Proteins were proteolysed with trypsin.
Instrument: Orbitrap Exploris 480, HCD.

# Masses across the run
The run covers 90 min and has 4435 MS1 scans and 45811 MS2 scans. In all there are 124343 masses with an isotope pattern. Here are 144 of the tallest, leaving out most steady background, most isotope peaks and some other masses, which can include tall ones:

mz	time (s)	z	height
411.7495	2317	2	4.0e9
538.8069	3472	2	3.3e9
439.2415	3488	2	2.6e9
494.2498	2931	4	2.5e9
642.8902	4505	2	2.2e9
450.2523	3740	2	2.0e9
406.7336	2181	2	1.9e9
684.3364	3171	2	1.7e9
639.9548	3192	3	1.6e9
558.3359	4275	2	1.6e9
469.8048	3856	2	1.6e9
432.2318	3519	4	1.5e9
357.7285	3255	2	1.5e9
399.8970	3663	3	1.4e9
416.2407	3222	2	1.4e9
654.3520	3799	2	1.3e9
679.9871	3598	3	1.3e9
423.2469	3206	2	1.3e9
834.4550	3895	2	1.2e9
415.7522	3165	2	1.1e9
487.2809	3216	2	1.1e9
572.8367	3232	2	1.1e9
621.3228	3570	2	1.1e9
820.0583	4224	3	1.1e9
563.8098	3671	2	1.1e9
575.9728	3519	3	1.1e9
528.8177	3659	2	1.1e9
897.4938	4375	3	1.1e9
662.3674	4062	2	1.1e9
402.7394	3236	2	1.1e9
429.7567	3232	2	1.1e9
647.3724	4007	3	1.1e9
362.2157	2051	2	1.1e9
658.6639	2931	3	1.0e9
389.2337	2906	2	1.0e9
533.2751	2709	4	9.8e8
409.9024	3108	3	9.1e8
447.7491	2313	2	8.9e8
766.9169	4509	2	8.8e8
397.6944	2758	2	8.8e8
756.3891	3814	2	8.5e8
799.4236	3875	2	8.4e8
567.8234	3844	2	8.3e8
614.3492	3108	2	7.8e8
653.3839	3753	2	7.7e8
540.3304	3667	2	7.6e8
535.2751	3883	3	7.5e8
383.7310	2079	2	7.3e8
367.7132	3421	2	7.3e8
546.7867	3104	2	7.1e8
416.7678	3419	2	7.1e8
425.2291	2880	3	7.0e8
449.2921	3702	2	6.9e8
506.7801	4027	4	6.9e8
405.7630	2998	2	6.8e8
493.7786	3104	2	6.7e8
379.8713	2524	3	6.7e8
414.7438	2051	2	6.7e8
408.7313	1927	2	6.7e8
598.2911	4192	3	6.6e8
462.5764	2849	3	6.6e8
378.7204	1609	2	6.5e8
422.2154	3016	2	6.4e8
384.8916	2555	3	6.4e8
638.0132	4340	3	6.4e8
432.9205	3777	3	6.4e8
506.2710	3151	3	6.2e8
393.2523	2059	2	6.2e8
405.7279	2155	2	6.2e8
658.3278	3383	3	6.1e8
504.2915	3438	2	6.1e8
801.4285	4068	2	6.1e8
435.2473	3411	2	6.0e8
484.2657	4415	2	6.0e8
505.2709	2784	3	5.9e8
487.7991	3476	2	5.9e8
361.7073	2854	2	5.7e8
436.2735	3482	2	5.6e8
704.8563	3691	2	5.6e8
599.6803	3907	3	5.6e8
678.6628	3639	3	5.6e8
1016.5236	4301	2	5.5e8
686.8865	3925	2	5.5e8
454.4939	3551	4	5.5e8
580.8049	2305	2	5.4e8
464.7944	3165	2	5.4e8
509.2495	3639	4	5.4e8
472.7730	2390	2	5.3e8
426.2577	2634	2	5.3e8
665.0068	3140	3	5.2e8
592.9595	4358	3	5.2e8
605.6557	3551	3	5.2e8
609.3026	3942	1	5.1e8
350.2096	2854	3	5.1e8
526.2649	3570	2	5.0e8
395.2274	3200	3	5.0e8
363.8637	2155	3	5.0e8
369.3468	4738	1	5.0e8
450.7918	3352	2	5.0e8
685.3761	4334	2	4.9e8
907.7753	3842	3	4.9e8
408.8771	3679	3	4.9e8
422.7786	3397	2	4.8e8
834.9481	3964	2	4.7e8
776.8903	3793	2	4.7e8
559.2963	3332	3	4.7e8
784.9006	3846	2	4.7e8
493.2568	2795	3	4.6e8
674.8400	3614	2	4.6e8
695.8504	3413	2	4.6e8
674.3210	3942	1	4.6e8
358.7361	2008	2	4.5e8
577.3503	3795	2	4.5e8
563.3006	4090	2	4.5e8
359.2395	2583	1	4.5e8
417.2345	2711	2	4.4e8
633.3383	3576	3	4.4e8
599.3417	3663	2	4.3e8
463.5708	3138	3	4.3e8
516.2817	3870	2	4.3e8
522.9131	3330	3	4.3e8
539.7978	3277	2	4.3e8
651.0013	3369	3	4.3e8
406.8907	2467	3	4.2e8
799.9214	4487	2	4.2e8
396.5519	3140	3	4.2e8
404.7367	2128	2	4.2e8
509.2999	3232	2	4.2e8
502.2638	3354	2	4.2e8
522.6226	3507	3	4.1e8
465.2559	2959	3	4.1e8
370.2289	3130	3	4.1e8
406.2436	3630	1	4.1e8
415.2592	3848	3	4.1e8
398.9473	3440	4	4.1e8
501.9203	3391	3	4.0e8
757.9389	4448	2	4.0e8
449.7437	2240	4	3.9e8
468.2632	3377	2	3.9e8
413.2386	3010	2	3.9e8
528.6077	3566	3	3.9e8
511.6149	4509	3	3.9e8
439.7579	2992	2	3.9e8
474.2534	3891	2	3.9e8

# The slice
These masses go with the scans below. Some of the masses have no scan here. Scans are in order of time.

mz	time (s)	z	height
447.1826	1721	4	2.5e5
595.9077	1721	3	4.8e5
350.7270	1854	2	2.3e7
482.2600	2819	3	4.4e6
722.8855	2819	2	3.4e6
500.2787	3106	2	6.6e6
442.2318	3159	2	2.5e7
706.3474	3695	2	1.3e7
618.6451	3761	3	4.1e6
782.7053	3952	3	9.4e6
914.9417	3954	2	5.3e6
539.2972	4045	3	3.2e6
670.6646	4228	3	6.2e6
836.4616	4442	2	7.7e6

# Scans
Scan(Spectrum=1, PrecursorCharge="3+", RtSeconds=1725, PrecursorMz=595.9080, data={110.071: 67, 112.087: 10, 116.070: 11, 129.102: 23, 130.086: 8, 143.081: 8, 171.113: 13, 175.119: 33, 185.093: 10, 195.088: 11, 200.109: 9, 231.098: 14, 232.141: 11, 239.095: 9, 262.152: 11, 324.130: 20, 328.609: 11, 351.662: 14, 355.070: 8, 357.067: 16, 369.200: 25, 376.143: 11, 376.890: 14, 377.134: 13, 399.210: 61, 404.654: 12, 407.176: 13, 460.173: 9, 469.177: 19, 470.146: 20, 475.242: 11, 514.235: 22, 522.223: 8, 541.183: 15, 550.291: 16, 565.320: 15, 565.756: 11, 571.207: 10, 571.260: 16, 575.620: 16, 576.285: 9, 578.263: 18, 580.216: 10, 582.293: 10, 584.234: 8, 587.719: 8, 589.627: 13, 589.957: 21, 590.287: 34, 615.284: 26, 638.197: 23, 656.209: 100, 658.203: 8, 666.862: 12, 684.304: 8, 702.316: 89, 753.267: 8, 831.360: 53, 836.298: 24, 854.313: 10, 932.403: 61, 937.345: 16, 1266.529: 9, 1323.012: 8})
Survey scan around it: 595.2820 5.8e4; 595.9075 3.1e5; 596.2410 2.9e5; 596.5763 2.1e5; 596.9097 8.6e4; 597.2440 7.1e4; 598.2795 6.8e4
Suggested sequence: ADHGC(cam)DPTTESTDHSR, 0.99
Fragment ions: 110.071 [Imm-H], 112.087 [Imm-R-NH3], 175.119 [y1], 195.088 [int HG], 200.109 [y3^2+], 231.098 [int TE], 262.152 [y2], 324.130 [b3], 328.609 [b6^2+], 351.662 [y6^2+], 377.134 [b7^2+], 399.210 [y3], 407.176 [y7-H2O^2+], 469.177 [b9-H2O^2+], 470.146 [int DHGC(cam)], 514.235 [y4], 541.183 [b5], 565.756 [y10^2+], 615.284 [y5], 638.197 [b6-H2O], 656.209 [b6], 684.304 [y6-H2O], 702.316 [y6], 753.267 [b7], 831.360 [y7], 836.298 [b8-H2O], 854.313 [b8], 932.403 [y8], 937.345 [b9-H2O]

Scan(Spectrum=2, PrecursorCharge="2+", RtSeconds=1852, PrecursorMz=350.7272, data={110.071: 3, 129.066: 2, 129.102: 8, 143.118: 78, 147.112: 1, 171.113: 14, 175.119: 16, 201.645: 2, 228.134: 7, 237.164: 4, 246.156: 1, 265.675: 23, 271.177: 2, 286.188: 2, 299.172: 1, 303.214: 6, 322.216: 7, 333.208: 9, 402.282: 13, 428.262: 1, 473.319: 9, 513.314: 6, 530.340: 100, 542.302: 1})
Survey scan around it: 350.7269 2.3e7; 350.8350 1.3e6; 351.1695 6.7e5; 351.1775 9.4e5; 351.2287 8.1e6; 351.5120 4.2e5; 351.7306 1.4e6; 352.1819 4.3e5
Suggested sequence: GLGAVKR, 0.90
Fragment ions: 129.066 [int GA], 143.118 [a2], 171.113 [b2], 175.119 [y1], 228.134 [b3], 237.164 [y4^2+], 265.675 [y5^2+], 271.177 [a4], 286.188 [y2-NH3], 299.172 [b4], 303.214 [y2], 322.216 [y6^2+], 402.282 [y3], 473.319 [y4], 513.314 [y5-NH3], 530.340 [y5]

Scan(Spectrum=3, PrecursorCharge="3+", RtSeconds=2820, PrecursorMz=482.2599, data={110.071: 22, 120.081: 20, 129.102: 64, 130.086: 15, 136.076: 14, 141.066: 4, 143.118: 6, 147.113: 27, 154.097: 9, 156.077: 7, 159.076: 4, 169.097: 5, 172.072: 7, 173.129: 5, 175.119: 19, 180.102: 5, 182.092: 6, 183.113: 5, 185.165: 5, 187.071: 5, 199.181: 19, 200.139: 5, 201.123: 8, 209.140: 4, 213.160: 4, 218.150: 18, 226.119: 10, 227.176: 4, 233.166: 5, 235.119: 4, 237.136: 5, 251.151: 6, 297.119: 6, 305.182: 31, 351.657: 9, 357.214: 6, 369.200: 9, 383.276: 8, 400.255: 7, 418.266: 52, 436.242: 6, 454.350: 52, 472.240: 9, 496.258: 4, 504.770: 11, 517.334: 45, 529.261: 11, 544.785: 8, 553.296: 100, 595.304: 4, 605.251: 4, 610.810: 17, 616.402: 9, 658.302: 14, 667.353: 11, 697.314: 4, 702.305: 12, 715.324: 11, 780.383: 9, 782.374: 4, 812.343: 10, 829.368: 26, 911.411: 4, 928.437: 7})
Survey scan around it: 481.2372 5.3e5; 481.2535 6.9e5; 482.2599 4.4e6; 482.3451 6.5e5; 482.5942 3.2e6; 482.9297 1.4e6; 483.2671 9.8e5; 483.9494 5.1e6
Suggested sequence: KLDDGEGNVVLSAK, 0.99
Fragment ions: 129.102 [y1-H2O], 130.086 [y1-NH3], 147.113 [y1], 200.139 [y2-H2O], 201.123 [y2-NH3], 218.150 [y2], 305.182 [y3], 357.214 [b3], 400.255 [y4-H2O], 418.266 [y4], 472.240 [b4], 517.334 [y5], 529.261 [b5], 544.785 [y11^2+], 616.402 [y6], 658.302 [b6], 697.314 [b7-H2O], 715.324 [b7], 812.343 [b8-NH3], 829.368 [b8], 911.411 [b9-NH3], 928.437 [b9]

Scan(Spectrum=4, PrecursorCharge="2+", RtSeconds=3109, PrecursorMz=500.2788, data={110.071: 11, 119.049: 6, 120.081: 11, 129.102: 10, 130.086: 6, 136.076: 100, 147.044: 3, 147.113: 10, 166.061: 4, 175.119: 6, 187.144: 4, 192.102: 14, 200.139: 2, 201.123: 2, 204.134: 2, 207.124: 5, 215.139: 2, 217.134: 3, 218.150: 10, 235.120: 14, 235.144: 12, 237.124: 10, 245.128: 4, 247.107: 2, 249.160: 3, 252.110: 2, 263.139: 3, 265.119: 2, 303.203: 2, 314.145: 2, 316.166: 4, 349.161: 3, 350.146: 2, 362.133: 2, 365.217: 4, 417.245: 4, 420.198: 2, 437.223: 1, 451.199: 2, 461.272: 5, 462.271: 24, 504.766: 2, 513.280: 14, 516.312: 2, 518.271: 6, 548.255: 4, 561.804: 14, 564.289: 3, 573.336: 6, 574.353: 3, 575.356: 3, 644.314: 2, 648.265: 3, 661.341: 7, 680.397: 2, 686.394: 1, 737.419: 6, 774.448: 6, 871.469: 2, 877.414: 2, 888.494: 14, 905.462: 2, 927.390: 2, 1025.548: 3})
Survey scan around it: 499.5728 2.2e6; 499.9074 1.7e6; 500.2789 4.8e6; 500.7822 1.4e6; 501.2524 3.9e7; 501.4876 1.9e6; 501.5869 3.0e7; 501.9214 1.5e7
Suggested sequence: YVYIGTVGK, 0.99
Fragment ions: 129.102 [y1-H2O], 130.086 [y1-NH3], 136.076 [Imm-Y], 147.113 [y1], 204.134 [y2], 235.144 [a2], 245.128 [b2-H2O], 263.139 [b2], 303.203 [y3], 461.272 [y5], 574.353 [y6], 737.419 [y7]
Probable second peptide in the scan: YTDPHNAQLPFAK [z=3] - 218.150 [y2], 265.119 [b2], 365.217 [y3], 462.271 [y4], 575.356 [y5], 774.448 [y7], 888.494 [y8], 927.390 [b8], 1025.548 [y9]

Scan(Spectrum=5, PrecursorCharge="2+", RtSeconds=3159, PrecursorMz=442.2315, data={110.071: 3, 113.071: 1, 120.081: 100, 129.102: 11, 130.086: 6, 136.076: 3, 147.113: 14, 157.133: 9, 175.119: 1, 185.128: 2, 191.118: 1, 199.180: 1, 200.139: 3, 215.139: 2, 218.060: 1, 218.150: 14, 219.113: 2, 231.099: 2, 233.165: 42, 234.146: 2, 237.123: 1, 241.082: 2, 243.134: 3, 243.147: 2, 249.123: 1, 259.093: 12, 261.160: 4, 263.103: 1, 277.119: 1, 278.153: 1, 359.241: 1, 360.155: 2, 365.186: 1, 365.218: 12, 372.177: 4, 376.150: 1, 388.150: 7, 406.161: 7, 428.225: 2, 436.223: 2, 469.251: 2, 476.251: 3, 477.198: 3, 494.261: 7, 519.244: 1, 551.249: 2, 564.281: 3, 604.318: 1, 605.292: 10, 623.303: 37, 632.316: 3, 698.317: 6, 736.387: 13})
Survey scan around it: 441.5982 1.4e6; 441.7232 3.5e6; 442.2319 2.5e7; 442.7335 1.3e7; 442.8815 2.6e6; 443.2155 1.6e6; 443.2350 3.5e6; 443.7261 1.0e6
Suggested sequence: FIEEFAK, 0.99
Fragment ions: 120.081 [Imm-F], 129.102 [y1-H2O], 130.086 [y1-NH3], 147.113 [y1], 191.118 [int FA-CO], 200.139 [y2-H2O], 215.139 [int IE-CO], 218.150 [y2], 219.113 [int FA], 231.099 [int EE-CO], 233.165 [a2], 241.082 [int EE-H2O], 243.134 [int IE], 243.147 [b2-H2O], 249.123 [int EF-CO], 259.093 [int EE], 261.160 [b2], 277.119 [int EF], 365.218 [y3], 372.177 [int IEE], 388.150 [int EEF-H2O], 406.161 [int EEF], 476.251 [y4-H2O], 477.198 [int EEFA], 494.261 [y4], 519.244 [b4], 605.292 [y5-H2O], 623.303 [y5], 736.387 [y6]

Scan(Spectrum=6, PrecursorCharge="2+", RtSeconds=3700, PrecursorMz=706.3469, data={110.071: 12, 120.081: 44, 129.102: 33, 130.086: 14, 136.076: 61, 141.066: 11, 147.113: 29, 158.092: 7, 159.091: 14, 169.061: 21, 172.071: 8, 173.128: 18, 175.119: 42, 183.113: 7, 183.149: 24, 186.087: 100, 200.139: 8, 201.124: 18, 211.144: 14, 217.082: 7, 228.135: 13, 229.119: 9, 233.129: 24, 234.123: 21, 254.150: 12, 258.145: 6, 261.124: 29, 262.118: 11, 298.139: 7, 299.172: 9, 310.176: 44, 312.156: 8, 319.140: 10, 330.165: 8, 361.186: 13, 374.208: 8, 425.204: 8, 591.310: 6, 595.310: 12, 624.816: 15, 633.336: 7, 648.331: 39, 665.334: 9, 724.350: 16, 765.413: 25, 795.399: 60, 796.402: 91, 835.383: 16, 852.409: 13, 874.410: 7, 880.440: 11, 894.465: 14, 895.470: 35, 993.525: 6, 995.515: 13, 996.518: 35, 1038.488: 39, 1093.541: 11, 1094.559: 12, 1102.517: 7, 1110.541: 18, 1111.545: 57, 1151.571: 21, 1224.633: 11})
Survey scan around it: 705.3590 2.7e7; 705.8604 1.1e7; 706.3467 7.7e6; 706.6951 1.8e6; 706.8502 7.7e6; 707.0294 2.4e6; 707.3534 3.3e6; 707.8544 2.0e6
Suggested sequence: YPLWQEGIDYK, 0.99
Fragment ions: 129.102 [y1-H2O], 130.086 [y1-NH3], 136.076 [Imm-Y], 147.113 [y1], 159.091 [Imm-W], 233.129 [a2], 261.124 [b2], 310.176 [y2], 374.208 [b3], 425.204 [y3], 595.310 [y5], 624.816 [y10^2+], 724.350 [y6], 835.383 [y7-NH3], 852.409 [y7], 874.410 [b7], 1038.488 [y8], 1102.517 [b9], 1151.571 [y9]
Probable second peptide in the scan: ANIDTVFGSTLDR [z=2] - 175.119 [y1], 186.087 [b2], 299.172 [b3], 591.310 [y5], 648.331 [y6], 795.399 [y7], 894.465 [y8], 995.515 [y9], 1110.541 [y10]

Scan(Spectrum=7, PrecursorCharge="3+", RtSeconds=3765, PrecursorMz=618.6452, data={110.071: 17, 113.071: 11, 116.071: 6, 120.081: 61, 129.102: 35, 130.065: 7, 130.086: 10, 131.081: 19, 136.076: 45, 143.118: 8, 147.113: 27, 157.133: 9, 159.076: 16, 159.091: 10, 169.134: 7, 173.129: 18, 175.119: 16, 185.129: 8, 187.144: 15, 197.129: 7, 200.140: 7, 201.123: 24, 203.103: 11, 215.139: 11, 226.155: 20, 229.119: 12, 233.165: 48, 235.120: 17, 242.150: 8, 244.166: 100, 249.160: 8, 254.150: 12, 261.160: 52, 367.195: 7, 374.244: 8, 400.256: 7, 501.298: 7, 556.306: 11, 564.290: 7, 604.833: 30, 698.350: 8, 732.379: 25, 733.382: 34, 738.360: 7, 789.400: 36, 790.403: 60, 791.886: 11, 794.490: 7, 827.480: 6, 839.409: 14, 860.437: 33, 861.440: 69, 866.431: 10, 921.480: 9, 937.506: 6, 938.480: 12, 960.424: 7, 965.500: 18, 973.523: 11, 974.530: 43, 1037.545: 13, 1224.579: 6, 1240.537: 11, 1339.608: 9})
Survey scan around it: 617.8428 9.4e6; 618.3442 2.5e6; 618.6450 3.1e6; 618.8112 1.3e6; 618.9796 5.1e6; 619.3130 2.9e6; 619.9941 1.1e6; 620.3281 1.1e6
Suggested sequence: GTIDGSDPHFQWLGVPK, 0.99
Fragment ions: 110.071 [Imm-H], 120.081 [Imm-F], 129.102 [y1-H2O], 130.086 [y1-NH3], 131.081 [a2], 147.113 [y1], 159.076 [b2], 159.091 [Imm-W], 226.155 [y2-H2O], 244.166 [y2], 254.150 [b3-H2O], 400.256 [y4], 556.306 [y9^2+], 604.833 [y10^2+], 791.886 [y14^2+], 827.480 [y7]

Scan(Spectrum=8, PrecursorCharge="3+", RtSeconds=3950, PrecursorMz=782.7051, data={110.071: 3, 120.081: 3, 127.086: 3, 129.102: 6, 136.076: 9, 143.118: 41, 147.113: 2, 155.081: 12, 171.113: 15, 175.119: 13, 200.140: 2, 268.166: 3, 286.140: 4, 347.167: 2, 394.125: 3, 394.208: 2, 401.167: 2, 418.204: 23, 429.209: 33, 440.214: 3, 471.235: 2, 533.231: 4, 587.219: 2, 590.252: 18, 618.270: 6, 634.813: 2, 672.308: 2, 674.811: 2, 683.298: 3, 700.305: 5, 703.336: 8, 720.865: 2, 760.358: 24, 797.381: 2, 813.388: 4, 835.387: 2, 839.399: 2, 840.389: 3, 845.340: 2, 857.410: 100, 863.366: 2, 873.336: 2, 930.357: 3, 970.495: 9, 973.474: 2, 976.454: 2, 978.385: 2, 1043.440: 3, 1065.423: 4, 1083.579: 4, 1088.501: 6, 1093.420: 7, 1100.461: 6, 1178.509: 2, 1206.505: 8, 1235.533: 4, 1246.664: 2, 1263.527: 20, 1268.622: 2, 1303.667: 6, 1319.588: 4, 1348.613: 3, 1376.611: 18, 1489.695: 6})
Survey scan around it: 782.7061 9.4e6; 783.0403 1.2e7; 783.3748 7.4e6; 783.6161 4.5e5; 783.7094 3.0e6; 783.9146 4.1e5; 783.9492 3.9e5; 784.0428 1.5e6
Suggested sequence: AVDDYLNDHGYIIPGLGDAGDR, 0.99
Fragment ions: 110.071 [Imm-H], 127.086 [int PG-CO], 136.076 [Imm-Y], 143.118 [a2], 155.081 [int PG], 171.113 [b2], 175.119 [y1], 268.166 [int IPG], 286.140 [b3], 347.167 [y3], 394.125 [int DDY], 401.167 [b4], 418.204 [y4], 429.209 [y9^2+], 440.214 [int PGLGD], 471.235 [int HGYI], 533.231 [y5], 590.252 [y6], 703.336 [y7], 720.865 [y14^2+], 760.358 [y8], 813.388 [b15-H2O^2+], 839.399 [y9-H2O], 840.389 [y9-NH3], 857.410 [y9], 970.495 [y10], 973.474 [y18^2+], 1043.440 [b9], 1083.579 [y11], 1088.501 [y20^2+], 1100.461 [b10], 1235.533 [a11], 1263.527 [b11], 1303.667 [y13], 1348.613 [a12], 1376.611 [b12], 1489.695 [b13]

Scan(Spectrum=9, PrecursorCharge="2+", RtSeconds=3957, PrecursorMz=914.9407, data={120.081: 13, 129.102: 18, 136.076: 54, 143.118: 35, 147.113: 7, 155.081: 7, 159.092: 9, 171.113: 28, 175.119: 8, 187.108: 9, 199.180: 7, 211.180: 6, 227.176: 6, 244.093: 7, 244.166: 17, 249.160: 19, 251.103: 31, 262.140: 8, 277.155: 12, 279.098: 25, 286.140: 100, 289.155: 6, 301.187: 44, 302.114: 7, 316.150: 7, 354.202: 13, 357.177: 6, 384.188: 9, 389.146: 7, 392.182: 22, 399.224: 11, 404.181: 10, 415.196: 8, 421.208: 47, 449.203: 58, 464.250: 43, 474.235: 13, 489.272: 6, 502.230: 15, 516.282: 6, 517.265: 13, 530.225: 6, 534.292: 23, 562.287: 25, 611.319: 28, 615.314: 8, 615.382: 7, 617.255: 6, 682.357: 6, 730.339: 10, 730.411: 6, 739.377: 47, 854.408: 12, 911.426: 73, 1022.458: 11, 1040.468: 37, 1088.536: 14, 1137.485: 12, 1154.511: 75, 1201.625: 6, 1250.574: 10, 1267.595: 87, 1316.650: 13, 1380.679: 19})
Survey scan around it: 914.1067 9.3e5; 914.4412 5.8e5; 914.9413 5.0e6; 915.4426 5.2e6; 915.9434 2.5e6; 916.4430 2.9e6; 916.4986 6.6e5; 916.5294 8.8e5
Suggested sequence: GIDYILNEGDGAFYGPK, 0.99
Fragment ions: 120.081 [Imm-F], 129.102 [y1-H2O], 136.076 [Imm-Y], 143.118 [a2], 147.113 [y1], 155.081 [int GP], 171.113 [b2], 199.180 [int IL-CO], 227.176 [int IL], 244.093 [int NE], 244.166 [y2], 249.160 [int YI-CO], 251.103 [int DY-CO], 277.155 [int YI], 279.098 [int DY], 286.140 [b3], 301.187 [y3], 357.177 [int LNE], 392.182 [int IDY], 421.208 [a4], 449.203 [b4], 464.250 [y4], 534.292 [a5], 562.287 [b5], 611.319 [y5], 682.357 [y6], 739.377 [y7], 854.408 [y8], 911.426 [y9], 1022.458 [y10-H2O], 1040.468 [y10], 1137.485 [y11-NH3], 1154.511 [y11], 1250.574 [y12-NH3], 1267.595 [y12], 1380.679 [y13]

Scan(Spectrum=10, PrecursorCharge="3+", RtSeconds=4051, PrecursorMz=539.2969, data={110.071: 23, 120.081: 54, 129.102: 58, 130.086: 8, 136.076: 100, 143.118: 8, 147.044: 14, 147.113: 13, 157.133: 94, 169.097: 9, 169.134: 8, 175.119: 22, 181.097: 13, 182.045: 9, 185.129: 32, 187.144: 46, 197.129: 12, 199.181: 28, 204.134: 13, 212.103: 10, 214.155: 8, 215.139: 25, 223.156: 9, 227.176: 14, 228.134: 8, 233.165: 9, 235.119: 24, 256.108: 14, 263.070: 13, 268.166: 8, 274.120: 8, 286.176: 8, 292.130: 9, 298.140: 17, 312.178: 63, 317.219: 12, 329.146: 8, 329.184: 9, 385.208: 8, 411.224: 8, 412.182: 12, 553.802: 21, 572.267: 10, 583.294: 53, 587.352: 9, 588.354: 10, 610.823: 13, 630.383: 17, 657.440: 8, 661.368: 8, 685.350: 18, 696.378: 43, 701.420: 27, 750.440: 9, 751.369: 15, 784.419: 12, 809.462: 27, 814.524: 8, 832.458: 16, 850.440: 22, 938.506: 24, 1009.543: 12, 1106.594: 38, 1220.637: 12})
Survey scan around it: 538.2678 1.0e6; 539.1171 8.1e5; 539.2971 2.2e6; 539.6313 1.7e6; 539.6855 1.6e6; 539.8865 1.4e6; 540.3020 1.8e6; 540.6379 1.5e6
Suggested sequence: DKQEALVMAAEIIGK, 0.90
Fragment ions: 129.102 [y1-H2O], 130.086 [y1-NH3], 147.113 [y1], 204.134 [y2], 317.219 [y3], 572.267 [b5], 630.383 [y6], 685.350 [b6], 701.420 [y7], 784.419 [b7], 832.458 [y8]

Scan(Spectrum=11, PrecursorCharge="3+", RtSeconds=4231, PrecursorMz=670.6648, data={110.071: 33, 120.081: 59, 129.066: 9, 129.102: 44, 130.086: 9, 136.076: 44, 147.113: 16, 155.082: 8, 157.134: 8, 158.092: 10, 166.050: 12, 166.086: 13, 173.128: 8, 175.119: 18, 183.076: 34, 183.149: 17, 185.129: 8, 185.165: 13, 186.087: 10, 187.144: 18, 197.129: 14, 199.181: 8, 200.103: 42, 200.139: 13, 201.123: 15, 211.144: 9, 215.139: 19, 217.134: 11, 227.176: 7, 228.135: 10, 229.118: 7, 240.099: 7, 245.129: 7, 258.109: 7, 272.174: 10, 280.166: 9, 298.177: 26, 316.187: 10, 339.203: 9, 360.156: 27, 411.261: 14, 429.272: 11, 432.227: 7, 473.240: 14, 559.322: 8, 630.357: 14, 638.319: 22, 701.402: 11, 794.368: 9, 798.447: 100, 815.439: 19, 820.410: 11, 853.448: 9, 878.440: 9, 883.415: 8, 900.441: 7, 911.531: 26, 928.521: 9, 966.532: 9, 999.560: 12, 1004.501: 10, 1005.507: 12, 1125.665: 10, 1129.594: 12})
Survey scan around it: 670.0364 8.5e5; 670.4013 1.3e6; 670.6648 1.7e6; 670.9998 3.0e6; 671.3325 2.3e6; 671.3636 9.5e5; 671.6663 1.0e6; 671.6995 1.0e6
Suggested sequence: AQEQGVMHYISKPFDLF, 0.90
Fragment ions: 110.071 [Imm-H], 120.081 [Imm-F], 136.076 [Imm-Y], 166.086 [y1], 183.076 [b2-NH3], 200.103 [b2], 360.156 [int PFD], 473.240 [int PFDL], 638.319 [y5], 853.448 [y7], 966.532 [y8], 1129.594 [y9]

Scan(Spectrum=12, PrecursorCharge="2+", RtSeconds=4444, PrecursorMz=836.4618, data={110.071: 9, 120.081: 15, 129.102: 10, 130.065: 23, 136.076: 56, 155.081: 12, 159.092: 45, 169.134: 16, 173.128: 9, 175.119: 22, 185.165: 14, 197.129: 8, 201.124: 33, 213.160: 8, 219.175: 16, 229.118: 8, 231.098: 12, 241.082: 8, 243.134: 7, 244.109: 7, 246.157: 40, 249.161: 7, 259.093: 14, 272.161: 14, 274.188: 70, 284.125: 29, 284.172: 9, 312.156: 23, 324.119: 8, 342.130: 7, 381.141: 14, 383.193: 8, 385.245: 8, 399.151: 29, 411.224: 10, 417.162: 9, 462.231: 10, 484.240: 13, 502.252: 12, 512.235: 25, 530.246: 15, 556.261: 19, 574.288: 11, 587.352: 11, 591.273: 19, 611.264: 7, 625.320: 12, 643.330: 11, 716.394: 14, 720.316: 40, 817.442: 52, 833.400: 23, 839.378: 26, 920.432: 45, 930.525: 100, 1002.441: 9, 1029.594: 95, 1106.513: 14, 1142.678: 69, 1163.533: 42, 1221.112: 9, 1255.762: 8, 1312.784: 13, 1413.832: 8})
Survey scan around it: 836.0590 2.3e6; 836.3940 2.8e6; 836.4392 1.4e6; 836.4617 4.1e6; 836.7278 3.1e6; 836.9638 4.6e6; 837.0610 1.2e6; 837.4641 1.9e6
Suggested sequence: EETGLLVITEVVDVR, 0.99
Fragment ions: 175.119 [y1], 185.165 [int LV-CO], 213.160 [int LV], 231.098 [a2], 241.082 [b2-H2O], 259.093 [b2], 272.161 [int TGL], 274.188 [y2], 342.130 [b3-H2O], 385.245 [int TGLL], 399.151 [b4-H2O], 417.162 [b4], 502.252 [a5], 512.235 [b5-H2O], 530.246 [b5], 587.352 [y5], 625.320 [b6-H2O], 643.330 [b6], 716.394 [y6], 817.442 [y7], 930.525 [y8], 1029.594 [y9], 1142.678 [y10], 1255.762 [y11], 1312.784 [y12], 1413.832 [y13]
Probable second peptide in the scan: DLPGEPTELDYIGWSIEETDAR [z=3] - 229.118 [b2], 246.157 [y2], 383.193 [b4], 462.231 [y4], 591.273 [y5], 720.316 [y6], 833.400 [y7], 839.378 [b8], 920.432 [y8], 1106.513 [y9], 1163.533 [y10]

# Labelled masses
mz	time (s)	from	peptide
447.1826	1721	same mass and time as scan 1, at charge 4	ADHGC(cam)DPTTESTDHSR
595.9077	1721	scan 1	ADHGC(cam)DPTTESTDHSR
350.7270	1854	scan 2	GLGAVKR
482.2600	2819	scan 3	KLDDGEGNVVLSAK
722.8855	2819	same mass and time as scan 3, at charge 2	KLDDGEGNVVLSAK
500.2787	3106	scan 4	YVYIGTVGK
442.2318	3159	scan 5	FIEEFAK
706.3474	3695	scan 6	YPLWQEGIDYK
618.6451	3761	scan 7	GTIDGSDPHFQWLGVPK
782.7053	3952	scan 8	AVDDYLNDHGYIIPGLGDAGDR
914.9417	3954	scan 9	GIDYILNEGDGAFYGPK
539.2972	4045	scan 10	DKQEALVMAAEIIGK
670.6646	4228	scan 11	AQEQGVMHYISKPFDLF
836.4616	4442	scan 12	EETGLLVITEVVDVR